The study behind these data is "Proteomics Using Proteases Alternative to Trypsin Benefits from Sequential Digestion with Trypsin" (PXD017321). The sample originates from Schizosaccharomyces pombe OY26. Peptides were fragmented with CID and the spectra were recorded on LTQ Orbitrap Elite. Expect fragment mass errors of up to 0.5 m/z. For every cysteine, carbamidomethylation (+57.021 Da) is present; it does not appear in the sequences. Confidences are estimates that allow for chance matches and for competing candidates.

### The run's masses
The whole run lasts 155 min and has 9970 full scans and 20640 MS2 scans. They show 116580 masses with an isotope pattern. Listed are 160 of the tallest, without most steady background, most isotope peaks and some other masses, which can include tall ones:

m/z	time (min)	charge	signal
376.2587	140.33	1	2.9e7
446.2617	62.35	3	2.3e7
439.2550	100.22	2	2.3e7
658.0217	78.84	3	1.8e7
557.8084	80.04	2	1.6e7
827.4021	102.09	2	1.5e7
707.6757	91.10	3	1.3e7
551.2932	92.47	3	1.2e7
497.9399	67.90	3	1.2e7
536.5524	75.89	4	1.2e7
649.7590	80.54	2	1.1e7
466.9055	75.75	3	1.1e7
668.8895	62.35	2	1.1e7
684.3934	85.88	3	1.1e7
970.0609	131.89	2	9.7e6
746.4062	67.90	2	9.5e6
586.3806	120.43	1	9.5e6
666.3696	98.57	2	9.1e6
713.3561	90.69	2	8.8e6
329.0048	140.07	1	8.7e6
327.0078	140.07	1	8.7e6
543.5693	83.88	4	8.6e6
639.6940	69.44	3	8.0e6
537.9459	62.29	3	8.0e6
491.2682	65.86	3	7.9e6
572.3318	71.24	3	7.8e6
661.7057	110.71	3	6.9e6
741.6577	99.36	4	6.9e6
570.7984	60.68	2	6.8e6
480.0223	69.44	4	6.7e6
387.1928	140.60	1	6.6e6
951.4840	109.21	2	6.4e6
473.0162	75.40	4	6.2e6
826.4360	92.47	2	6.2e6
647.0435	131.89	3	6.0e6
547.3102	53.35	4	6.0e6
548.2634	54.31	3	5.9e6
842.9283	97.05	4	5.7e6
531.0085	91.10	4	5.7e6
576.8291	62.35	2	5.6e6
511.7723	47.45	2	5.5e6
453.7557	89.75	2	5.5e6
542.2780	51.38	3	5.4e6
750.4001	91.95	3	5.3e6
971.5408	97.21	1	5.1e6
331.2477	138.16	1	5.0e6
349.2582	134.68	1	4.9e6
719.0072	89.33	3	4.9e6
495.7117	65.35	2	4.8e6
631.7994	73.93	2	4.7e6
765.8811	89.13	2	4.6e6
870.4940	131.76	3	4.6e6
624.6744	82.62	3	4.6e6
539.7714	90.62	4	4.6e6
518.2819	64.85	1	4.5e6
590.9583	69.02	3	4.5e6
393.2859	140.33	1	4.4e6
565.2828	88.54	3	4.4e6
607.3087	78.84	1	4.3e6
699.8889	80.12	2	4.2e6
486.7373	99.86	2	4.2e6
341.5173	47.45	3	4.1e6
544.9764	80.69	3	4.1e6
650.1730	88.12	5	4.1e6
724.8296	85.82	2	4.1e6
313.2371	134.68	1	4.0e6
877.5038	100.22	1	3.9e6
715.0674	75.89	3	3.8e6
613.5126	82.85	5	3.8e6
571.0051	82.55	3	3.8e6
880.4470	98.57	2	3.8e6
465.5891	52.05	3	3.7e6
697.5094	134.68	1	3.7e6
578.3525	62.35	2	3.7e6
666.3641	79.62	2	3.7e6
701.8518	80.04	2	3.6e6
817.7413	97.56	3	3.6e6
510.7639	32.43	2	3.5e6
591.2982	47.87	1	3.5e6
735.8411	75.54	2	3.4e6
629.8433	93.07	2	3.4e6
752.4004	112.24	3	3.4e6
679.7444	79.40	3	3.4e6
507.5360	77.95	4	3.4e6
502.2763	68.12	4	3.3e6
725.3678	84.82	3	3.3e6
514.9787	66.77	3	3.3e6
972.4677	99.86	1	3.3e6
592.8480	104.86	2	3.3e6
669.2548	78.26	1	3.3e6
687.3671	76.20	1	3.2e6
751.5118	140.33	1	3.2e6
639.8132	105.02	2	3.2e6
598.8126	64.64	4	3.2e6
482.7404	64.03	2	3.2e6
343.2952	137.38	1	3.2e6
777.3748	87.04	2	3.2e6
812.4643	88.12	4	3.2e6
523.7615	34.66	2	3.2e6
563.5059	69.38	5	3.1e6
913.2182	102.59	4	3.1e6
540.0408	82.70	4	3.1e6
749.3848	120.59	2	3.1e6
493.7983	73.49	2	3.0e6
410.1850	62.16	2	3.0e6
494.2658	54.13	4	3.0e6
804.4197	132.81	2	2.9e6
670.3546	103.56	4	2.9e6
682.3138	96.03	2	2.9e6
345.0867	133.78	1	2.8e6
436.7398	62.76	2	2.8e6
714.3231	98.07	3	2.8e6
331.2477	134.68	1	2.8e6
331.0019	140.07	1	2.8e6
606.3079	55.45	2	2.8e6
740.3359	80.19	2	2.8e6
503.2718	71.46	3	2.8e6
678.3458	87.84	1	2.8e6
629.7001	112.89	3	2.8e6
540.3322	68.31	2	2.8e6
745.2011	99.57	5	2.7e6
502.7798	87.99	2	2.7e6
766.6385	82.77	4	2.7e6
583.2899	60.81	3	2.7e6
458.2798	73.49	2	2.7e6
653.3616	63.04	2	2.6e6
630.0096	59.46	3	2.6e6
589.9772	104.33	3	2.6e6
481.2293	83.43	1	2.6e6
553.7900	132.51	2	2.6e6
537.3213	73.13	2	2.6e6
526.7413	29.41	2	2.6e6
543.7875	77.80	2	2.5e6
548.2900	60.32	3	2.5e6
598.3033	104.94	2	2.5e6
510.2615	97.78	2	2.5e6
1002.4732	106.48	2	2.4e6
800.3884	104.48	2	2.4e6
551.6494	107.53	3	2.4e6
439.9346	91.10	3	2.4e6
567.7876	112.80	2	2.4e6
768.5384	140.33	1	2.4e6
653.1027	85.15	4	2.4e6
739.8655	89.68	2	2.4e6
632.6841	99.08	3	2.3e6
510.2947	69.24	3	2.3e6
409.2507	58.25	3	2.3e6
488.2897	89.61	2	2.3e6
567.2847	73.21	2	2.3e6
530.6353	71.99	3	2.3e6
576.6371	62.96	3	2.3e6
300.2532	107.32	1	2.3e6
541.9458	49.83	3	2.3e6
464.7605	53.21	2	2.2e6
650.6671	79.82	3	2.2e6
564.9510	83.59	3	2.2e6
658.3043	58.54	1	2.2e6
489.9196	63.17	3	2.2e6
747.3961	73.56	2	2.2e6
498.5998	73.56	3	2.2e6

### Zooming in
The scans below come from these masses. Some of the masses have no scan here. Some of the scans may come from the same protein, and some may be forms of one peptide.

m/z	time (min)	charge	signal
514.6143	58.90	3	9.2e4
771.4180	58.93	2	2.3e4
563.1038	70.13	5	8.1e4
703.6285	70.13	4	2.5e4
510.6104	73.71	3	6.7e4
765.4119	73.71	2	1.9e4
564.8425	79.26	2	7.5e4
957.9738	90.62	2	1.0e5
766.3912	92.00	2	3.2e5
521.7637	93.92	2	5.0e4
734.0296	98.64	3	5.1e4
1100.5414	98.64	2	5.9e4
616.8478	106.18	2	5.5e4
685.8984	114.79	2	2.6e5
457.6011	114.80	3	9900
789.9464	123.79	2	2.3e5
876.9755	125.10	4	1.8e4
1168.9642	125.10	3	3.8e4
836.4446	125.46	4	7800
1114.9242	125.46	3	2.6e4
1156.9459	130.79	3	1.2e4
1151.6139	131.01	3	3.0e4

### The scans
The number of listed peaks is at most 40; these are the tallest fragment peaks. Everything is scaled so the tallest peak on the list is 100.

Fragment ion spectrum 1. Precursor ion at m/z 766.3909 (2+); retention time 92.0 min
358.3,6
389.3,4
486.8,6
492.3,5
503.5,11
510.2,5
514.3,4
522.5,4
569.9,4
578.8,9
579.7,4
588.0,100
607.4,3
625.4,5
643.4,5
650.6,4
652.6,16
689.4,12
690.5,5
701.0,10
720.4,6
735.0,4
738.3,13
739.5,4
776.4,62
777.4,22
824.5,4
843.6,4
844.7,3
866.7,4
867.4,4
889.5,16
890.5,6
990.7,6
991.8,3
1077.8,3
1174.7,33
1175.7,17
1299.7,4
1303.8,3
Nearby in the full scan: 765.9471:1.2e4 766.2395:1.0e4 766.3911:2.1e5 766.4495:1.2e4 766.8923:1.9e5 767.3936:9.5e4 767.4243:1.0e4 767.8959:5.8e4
First choice: DIEPSTISWNRTL, confident
Peak identities: 358.3 b3, 389.3 y3, 503.5 y4, 514.3 a5, 578.8 y10-H2O 2+, 588.0 y10 2+, 625.4 b6-H2O, 643.4 b6, 652.6 y11 2+, 689.4 y5, 690.5 y5 isotope, 701.0 b12 2+, 738.3 b7-H2O, 739.5 b7-H2O isotope, 776.4 y6, 777.4 y6 isotope, 843.6 b8, 889.5 y7, 890.5 y7 isotope, 990.7 y8, 991.8 y8 isotope, 1077.8 y9, 1174.7 y10, 1175.7 y10 isotope, 1299.7 b11, 1303.8 y11

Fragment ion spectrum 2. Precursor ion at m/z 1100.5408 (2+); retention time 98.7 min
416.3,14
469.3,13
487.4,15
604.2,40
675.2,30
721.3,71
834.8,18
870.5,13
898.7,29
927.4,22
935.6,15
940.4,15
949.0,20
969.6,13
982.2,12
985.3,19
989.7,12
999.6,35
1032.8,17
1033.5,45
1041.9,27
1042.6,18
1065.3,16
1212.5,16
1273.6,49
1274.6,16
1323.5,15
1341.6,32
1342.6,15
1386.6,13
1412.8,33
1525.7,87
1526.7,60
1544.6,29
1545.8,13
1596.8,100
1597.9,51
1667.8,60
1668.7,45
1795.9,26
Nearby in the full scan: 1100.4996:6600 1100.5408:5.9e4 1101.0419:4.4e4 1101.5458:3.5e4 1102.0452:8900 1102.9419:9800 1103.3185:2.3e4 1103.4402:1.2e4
First choice: DSPNEISAIREEALAAGATDAV, confident
Peak identities: 604.2 y7, 675.2 y8, 898.7 b18 2+, 927.4 b9, 949.0 b19 2+, 999.6 y20 2+, 1041.9 b21 2+, 1212.5 b11, 1273.6 y13, 1274.6 y13 isotope, 1323.5 b12-H2O, 1341.6 b12, 1342.6 b12 isotope, 1386.6 y14, 1412.8 b13, 1525.7 b14, 1526.7 b14 isotope, 1544.6 y16, 1545.8 y16 isotope, 1596.8 b15, 1597.9 b15 isotope, 1667.8 b16, 1668.7 b16 isotope, 1795.9 b18

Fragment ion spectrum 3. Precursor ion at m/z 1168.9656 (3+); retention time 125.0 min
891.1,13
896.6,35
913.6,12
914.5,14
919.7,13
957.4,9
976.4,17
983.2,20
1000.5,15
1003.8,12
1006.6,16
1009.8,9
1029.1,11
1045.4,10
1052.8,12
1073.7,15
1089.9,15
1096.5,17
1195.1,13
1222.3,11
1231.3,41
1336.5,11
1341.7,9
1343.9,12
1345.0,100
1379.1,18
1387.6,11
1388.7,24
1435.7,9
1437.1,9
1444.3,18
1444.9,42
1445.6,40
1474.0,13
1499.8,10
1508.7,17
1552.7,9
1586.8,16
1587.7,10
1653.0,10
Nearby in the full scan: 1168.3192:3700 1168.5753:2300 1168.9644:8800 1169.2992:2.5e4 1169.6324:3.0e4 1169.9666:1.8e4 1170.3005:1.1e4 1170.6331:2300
First choice: DAIKPTLMQTLEGTPALVHAGPFANISIGASSILA, probable
Peak identities: 891.1 b17 2+, 896.6 b26 3+, 913.6 y10-H2O, 919.7 y19 2+, 1003.8 y21 2+, 1045.4 y11, 1341.7 b12, 1444.3 b28 2+, 1499.8 b14, 1508.7 b30 2+

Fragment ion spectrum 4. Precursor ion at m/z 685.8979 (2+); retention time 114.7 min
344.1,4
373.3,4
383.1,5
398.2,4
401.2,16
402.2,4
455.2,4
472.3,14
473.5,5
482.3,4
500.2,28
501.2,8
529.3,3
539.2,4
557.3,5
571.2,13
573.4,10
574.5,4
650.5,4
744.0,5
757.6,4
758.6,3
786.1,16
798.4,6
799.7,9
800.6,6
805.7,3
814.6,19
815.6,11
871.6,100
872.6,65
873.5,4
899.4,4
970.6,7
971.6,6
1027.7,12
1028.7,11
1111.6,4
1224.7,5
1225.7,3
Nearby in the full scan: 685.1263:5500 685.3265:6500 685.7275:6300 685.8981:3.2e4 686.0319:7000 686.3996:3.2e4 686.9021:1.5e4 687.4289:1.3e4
First choice: DDLGVGGALTVLLK, confident
Peak identities: 344.1 b3, 383.1 b4-H2O, 401.2 b4, 402.2 b4 isotope, 472.3 a5 or y4, 482.3 b5-H2O, 500.2 b5, 501.2 b5 isotope, 529.3 a6, 539.2 b6-H2O, 557.3 b6, 571.2 y12 2+, 573.4 y5, 574.5 y5 isotope, 757.6 y7, 798.4 b9, 814.6 y8, 815.6 y8 isotope, 871.6 y9, 872.6 y9 isotope, 899.4 b10, 970.6 y10, 1027.7 y11, 1111.6 b12, 1224.7 b13, 1225.7 b13 isotope

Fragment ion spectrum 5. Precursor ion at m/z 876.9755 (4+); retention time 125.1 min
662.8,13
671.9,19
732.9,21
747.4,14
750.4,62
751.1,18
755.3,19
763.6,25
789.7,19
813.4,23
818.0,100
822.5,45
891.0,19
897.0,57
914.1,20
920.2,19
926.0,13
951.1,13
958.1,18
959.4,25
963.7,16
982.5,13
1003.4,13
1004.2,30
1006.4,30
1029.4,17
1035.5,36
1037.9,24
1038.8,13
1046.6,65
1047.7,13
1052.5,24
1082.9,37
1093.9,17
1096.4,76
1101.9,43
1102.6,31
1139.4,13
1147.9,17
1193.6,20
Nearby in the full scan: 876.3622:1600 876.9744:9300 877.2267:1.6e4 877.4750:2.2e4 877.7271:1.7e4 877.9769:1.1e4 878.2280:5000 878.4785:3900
First choice: DAIKPTLMQTLEGTPALVHAGPFANISIGASSILA, possible
Peak identities: 750.4 b14 2+, 813.4 y17 2+, 891.0 b17 2+, 1003.4 y21 2+, 1082.9 y23 2+, 1101.9 b33 3+

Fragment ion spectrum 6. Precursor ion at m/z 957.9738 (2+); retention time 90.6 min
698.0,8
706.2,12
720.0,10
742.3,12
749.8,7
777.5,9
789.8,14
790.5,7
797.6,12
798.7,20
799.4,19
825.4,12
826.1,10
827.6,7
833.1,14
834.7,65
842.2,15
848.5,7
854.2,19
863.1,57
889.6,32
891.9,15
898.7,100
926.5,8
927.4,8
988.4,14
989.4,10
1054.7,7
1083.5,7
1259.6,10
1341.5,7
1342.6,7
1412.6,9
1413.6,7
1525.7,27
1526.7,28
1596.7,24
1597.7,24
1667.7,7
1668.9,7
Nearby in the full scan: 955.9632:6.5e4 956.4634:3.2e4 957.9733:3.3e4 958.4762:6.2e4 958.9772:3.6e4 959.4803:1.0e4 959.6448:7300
Relative to scan 2, the neutral mass is about 285.13 Da lighter. Recurring here: that scan's b9, b12, b13, b14, b15, b16 and b18 2+. Shifted by that mass: scan 2's y13 to 988.4 (y10 here), y16 to 1259.6 (y13 here).
First choice: DSPNEISAIREEALAAGAT, confident
Peak identities: 799.4 y16-H2O 2+ or b15 2+, 834.7 b16 2+, 863.1 b17 2+, 889.6 b18-H2O 2+, 898.7 b18 2+, 927.4 b9, 988.4 y10, 989.4 y10 isotope, 1083.5 b10, 1259.6 y13, 1341.5 b12, 1342.6 b12 isotope, 1412.6 b13, 1413.6 b13 isotope, 1525.7 b14, 1526.7 b14 isotope, 1596.7 b15, 1667.7 b16

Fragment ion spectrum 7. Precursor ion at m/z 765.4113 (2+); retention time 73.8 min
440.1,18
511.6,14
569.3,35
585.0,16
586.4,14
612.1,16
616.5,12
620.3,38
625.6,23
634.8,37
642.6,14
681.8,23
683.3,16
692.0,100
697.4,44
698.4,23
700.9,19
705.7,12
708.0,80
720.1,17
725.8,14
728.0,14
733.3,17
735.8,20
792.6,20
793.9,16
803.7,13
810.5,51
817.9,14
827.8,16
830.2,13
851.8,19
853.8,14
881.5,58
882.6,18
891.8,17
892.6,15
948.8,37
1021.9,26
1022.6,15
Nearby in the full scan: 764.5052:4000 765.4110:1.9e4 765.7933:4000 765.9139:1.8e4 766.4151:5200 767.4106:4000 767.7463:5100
First choice: DRIALKLAGTEVDE, confident
Peak identities: 569.3 b5, 692.0 b13 2+, 697.4 b6, 698.4 b6 isotope, 708.0 y13 2+, 792.6 b7-H2O, 810.5 b7, 881.5 b8, 882.6 b8 isotope, 1022.6 b10-NH3

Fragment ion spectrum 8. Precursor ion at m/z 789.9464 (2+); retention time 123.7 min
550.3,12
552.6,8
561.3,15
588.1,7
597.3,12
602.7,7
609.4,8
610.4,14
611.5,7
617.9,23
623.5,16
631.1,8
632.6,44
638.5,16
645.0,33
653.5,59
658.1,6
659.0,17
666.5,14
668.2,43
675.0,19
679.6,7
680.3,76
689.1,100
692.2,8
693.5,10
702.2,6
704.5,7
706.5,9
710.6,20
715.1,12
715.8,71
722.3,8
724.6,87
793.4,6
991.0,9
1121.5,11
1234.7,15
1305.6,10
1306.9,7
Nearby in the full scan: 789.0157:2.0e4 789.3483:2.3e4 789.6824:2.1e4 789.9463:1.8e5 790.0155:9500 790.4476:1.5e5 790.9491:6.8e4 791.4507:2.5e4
First choice: DIHAITAATNLLAAAI, confident
Peak identities: 550.3 b5, 561.3 b11 2+, 617.9 b12 2+, 653.5 b13 2+, 689.1 b14 2+, 704.5 b7-H2O, 722.3 b7, 724.6 b15 2+, 793.4 b8, 1121.5 b11, 1234.7 b12, 1305.6 b13

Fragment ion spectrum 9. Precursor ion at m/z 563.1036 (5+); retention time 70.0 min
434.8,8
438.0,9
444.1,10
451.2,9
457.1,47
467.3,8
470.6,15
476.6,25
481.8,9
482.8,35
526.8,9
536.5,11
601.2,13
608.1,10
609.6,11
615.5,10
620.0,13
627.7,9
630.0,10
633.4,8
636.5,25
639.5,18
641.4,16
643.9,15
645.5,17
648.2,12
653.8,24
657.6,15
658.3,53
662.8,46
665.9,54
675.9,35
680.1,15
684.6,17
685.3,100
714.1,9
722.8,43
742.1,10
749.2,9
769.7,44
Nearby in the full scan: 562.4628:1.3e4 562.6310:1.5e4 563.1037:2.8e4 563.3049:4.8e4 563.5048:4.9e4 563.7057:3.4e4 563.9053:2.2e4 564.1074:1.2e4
First choice: DRFLRKITIGENPTEKGFTRQTGF, probable
Peak identities: 457.1 y12 3+ or y8 2+, 608.1 y5, 685.3 y12 2+, 722.8 b12 2+, 742.1 y13 2+

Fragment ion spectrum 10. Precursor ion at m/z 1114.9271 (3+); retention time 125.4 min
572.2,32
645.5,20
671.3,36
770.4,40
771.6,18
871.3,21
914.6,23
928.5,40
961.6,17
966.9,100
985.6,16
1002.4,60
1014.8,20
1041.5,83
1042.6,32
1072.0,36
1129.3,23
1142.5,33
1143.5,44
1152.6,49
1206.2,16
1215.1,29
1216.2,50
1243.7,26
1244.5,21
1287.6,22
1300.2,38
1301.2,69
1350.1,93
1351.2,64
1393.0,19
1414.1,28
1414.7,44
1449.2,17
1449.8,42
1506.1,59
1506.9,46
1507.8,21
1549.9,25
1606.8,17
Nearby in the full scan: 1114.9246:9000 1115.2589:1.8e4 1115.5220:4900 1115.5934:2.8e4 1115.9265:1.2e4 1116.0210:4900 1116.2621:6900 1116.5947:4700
First choice: DGHYVVVTGITPTPFGEGKSTLTAGLVQALSNL, confident
Peak identities: 572.2 b5, 645.5 y6, 671.3 b6, 770.4 b7, 771.6 b7 isotope, 871.3 b8, 914.6 y9 or b18 2+, 928.5 b9, 966.9 b29 3+, 985.6 y10, 1002.4 y20 2+, 1041.5 b10, 1042.6 b10 isotope, 1129.3 b22 2+, 1142.5 b11, 1206.2 b24-H2O 2+, 1215.1 b24 2+, 1243.7 b25 2+, 1287.6 y26 2+, 1300.2 b26 2+, 1350.1 b27 2+, 1414.1 b28 2+, 1449.2 b29 2+, 1506.1 b30 2+, 1606.8 b32 2+

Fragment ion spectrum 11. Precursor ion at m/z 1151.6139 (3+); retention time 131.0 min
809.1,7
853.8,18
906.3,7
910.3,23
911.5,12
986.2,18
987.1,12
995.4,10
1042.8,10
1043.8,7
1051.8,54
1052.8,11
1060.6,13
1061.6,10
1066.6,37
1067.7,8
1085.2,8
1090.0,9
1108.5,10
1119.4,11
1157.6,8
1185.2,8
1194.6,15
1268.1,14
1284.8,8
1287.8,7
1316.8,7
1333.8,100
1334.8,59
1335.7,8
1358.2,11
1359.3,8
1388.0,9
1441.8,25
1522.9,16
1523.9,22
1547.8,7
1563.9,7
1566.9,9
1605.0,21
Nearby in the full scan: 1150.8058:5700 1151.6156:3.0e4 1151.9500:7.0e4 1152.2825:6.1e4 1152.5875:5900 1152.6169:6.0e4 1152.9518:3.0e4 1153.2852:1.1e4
First choice: DMRLSAGAGFIYPLAAAISTIPGLPTKPAYYNI, probable
Peak identities: 853.8 b17 2+, 910.3 y17 2+ or b18 2+, 1051.8 b21-H2O 2+, 1060.6 b21 2+, 1066.6 y9, 1067.7 y9 isotope, 1119.4 b11, 1185.2 b24-H2O 2+, 1194.6 b24 2+, 1316.8 y12-NH3, 1333.8 y12, 1334.8 y12 isotope, 1441.8 b29 2+, 1522.9 b30 2+, 1547.8 y14, 1563.9 b15

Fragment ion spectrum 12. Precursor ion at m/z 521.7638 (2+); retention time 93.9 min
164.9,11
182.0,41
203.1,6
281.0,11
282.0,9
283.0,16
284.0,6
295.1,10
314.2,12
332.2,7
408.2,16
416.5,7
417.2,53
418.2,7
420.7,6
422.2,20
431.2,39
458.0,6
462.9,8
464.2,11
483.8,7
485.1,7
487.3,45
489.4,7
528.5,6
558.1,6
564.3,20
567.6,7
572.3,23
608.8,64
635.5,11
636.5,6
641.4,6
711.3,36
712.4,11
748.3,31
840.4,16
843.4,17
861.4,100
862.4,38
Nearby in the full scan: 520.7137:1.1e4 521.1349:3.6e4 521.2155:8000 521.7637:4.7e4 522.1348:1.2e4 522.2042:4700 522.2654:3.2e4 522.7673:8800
First choice: DSEFRLLY, confident
Peak identities: 182.0 y1, 203.1 b2, 295.1 y2, 332.2 b3, 408.2 y3, 420.7 y6 2+, 431.2 b7 2+, 464.2 y7 2+, 564.3 y4, 711.3 y5, 712.4 y5 isotope, 748.3 b6, 840.4 y6, 843.4 b7-H2O, 861.4 b7, 862.4 b7 isotope

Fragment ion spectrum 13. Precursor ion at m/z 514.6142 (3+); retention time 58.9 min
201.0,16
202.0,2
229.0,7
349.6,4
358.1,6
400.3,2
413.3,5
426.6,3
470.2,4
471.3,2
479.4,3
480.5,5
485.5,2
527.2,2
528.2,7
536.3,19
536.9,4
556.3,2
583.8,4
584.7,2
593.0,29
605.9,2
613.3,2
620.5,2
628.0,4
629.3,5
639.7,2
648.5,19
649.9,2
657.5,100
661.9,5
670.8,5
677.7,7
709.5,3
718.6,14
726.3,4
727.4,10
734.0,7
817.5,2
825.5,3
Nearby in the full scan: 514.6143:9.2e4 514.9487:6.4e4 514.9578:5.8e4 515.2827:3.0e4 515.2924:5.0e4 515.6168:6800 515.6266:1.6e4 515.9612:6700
First choice: DIEIARSQTPKNIG, confident
Peak identities: 201.0 a2, 229.0 b2, 358.1 b3, 528.2 y5, 536.3 y10 2+, 556.3 b10 2+, 593.0 y11 2+, 620.5 b11 2+, 629.3 y6, 648.5 y12-H2O 2+, 657.5 y12 2+, 734.0 b13 2+

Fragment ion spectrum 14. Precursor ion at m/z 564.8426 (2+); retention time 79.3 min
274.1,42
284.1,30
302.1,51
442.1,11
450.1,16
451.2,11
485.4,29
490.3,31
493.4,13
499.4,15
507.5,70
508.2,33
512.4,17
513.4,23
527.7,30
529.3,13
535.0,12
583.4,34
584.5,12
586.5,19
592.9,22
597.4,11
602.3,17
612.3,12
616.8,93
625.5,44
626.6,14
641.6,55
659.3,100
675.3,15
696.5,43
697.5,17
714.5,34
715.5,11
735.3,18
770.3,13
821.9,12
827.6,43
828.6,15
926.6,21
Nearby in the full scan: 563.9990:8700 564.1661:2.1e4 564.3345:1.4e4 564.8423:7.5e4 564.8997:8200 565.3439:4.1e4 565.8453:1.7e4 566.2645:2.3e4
First choice: DWLKKGVVAI, confident
Peak identities: 274.1 a2, 284.1 b2-H2O, 302.1 b2, 499.4 b9 2+, 507.5 y9 2+, 586.5 y6, 714.5 y7, 715.5 y7 isotope, 827.6 y8, 828.6 y8 isotope, 926.6 b8

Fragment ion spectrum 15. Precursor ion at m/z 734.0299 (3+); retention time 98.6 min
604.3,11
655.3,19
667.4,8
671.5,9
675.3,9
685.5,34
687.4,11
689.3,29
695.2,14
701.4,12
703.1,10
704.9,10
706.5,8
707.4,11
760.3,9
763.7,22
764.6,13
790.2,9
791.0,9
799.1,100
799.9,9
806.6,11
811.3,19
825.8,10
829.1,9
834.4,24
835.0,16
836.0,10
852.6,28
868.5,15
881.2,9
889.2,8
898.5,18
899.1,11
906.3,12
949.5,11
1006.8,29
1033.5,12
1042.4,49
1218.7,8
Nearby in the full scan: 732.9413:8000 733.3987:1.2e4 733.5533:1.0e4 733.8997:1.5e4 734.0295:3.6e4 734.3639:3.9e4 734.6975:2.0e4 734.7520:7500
Same neutral mass as scan 2, in a different charge state and at about the same time. Recurring here: that scan's b18 2+, b21 2+, y7 and y8.
First choice: DSPNEISAIREEALAAGATDAV, probable
Peak identities: 604.3 y7, 671.5 b12 2+, 675.3 y8, 799.1 b15 2+, 834.4 b16 2+, 889.2 b18-H2O 2+, 898.5 b18 2+, 1006.8 b20 2+, 1042.4 b21 2+

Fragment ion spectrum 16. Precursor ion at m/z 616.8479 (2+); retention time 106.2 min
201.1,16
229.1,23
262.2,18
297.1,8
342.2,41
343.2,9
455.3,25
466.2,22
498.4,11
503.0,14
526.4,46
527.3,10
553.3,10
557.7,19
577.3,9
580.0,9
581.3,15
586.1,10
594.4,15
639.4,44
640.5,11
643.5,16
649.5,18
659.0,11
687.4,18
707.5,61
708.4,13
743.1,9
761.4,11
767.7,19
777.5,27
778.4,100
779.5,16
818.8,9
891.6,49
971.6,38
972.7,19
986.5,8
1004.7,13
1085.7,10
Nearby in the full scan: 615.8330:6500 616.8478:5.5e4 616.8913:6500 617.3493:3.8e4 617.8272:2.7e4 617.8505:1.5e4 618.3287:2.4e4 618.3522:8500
First choice: DLLLAIKGFNE, confident
Peak identities: 201.1 a2, 229.1 b2, 262.2 y2, 342.2 b3, 455.3 b4, 466.2 y4, 503.0 y9 2+, 526.4 b5, 527.3 b5 isotope, 577.3 y5-NH3, 594.4 y5, 639.4 b6, 640.5 b6 isotope, 707.5 y6, 708.4 y6 isotope, 767.7 b7, 778.4 y7, 779.5 y7 isotope, 891.6 y8, 971.6 b9, 972.7 b9 isotope, 986.5 y9-H2O, 1004.7 y9, 1085.7 b10

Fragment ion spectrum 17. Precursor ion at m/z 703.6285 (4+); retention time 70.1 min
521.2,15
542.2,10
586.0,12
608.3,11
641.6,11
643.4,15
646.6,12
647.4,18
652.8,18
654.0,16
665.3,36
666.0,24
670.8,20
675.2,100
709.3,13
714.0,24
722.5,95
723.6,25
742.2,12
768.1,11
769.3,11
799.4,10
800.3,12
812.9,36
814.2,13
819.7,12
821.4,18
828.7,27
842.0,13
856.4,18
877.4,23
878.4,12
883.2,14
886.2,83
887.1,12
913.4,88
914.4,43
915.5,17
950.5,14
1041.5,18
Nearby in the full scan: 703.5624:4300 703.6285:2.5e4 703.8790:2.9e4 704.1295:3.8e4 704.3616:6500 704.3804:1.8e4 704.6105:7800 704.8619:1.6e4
First choice: DRFLRKITIGENPTEKGFTRQTGF, probable
Peak identities: 586.0 y10 2+, 608.3 y5, 665.3 b11 2+, 709.3 y6, 722.5 b12 2+, 799.4 b6-NH3, 821.4 b14 2+, 856.4 y7, 886.2 b15 2+, 913.4 y8, 914.4 y8 isotope, 1041.5 y9

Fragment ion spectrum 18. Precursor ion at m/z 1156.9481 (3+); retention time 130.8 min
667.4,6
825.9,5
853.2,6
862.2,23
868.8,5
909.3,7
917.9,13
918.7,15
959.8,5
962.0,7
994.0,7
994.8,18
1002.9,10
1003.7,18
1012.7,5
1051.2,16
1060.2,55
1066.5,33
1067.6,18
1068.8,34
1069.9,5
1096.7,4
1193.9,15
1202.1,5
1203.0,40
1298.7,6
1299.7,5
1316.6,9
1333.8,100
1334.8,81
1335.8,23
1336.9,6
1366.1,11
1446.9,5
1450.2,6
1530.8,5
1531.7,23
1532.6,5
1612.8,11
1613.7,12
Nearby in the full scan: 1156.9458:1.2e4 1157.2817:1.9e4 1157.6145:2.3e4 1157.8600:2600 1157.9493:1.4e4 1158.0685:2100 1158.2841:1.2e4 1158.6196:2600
Compared with scan 11, this peptide measures about 16.00 Da heavier. The peaks in common include that scan's y9 and y12. Shifted by that mass, divided by the ion's charge: scan 11's b21 2+ to 1068.8.
First choice: DM(ox)RLSAGAGFIYPLAAAISTIPGLPTKPAYYNI, probable
Peak identities: 667.4 y12 2+, 825.9 b16 2+, 917.9 b18 2+, 962.0 b19 2+, 1002.9 b20-H2O 2+, 1066.5 y9, 1067.6 y9 isotope, 1068.8 b21 2+, 1202.1 b24 2+, 1298.7 b12, 1299.7 b12 isotope, 1316.6 y12-NH3, 1333.8 y12, 1334.8 y12 isotope, 1446.9 y13

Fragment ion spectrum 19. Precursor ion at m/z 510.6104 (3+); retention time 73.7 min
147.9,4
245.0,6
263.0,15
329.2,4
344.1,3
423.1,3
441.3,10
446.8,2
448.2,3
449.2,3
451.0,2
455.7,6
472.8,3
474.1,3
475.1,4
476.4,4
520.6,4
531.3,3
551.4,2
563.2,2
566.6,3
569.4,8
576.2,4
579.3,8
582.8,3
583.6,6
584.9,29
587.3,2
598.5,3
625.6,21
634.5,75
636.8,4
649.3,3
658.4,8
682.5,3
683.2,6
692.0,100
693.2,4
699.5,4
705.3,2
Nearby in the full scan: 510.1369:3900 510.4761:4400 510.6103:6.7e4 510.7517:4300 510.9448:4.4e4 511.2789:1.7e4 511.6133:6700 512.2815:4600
First choice: DRIALKLAGTEVDE, probable
Peak identities: 147.9 y1, 245.0 y2-H2O, 263.0 y2, 344.1 y3-H2O, 441.3 b8 2+, 569.4 b5, 584.9 b11 2+, 625.6 b12-H2O 2+, 634.5 b12 2+, 649.3 y6, 692.0 b13 2+

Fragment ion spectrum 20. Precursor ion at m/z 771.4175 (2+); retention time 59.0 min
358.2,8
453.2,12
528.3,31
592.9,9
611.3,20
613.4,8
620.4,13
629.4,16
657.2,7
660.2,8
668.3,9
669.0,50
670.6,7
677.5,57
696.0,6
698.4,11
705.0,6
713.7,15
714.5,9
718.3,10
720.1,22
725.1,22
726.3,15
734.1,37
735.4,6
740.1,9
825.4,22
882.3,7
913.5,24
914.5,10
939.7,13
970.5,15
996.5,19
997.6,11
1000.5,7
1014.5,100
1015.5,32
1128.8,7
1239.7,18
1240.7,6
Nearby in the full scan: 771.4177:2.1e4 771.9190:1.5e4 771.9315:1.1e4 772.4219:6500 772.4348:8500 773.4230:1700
The same neutral mass as scan 13, at another charge and at about the same time. Recurring here: scan 13's b3, b11 2+, b13 2+, y5, y6, y11 2+ and y12 2+.
First choice: DIEIARSQTPKNIG, confident
Peak identities: 358.2 b3, 453.2 b4-H2O, 528.3 y5, 592.9 y11 2+, 611.3 y6-H2O or b11-H2O 2+, 620.4 b11 2+, 629.4 y6, 657.2 y12 2+, 677.5 b12 2+, 698.4 b6, 705.0 y13-H2O 2+, 734.1 b13 2+, 913.5 b8, 914.5 b8 isotope, 996.5 b9-H2O, 997.6 b9-H2O isotope, 1000.5 y9, 1014.5 b9, 1015.5 b9 isotope, 1239.7 b11, 1240.7 b11 isotope

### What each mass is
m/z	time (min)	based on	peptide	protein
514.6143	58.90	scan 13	DIEIARSQTPKNIG	SPBC839.16
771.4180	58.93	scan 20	DIEIARSQTPKNIG	SPBC839.16
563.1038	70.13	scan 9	DRFLRKITIGENPTEKGFTRQTGF	SPBC839.16
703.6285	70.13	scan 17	DRFLRKITIGENPTEKGFTRQTGF	SPBC839.16
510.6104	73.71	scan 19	DRIALKLAGTEVDE	SPBC839.16
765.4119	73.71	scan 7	DRIALKLAGTEVDE	SPBC839.16
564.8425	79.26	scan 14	DWLKKGVVAI	SPBC839.16
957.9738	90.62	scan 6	DSPNEISAIREEALAAGAT	SPBC839.16
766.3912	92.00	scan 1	DIEPSTISWNRTL	SPBC839.16
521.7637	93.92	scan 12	DSEFRLLY	SPBC839.16
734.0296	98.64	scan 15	DSPNEISAIREEALAAGATDAV	SPBC839.16
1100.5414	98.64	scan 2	DSPNEISAIREEALAAGATDAV	SPBC839.16
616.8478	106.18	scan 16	DLLLAIKGFNE	SPBC839.16
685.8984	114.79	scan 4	DDLGVGGALTVLLK	SPBC839.16
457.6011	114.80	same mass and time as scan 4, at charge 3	DDLGVGGALTVLLK	SPBC839.16
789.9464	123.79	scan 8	DIHAITAATNLLAAAI	SPBC839.16
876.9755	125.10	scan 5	DAIKPTLMQTLEGTPALVHAGPFANISIGASSILA (uncertain)	SPBC839.16, if the peptide is right
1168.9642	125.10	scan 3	DAIKPTLMQTLEGTPALVHAGPFANISIGASSILA	SPBC839.16
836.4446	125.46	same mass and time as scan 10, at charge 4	DGHYVVVTGITPTPFGEGKSTLTAGLVQALSNL	SPBC839.16
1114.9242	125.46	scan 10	DGHYVVVTGITPTPFGEGKSTLTAGLVQALSNL	SPBC839.16
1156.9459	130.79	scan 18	DM(ox)RLSAGAGFIYPLAAAISTIPGLPTKPAYYNI	SPBC839.16
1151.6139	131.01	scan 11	DMRLSAGAGFIYPLAAAISTIPGLPTKPAYYNI	SPBC839.16

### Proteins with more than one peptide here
- Scans 1, 2, 3, 4, 6, 7, 8, 9, 10, 11, 12, 13, 14, 15, 16, 17, 18, 19 and 20: 14 peptides of C-1-tetrahydrofolate synthase, cytoplasmic (SPBC839.16, Q8WZJ7). These scans cover residues 78-88, 221-230, 313-326, 362-394, 438-453, 515-527, 531-554, 596-658, 764-785, 812-819 and 893-925 of its 937 residues. Scan 5 may belong here too.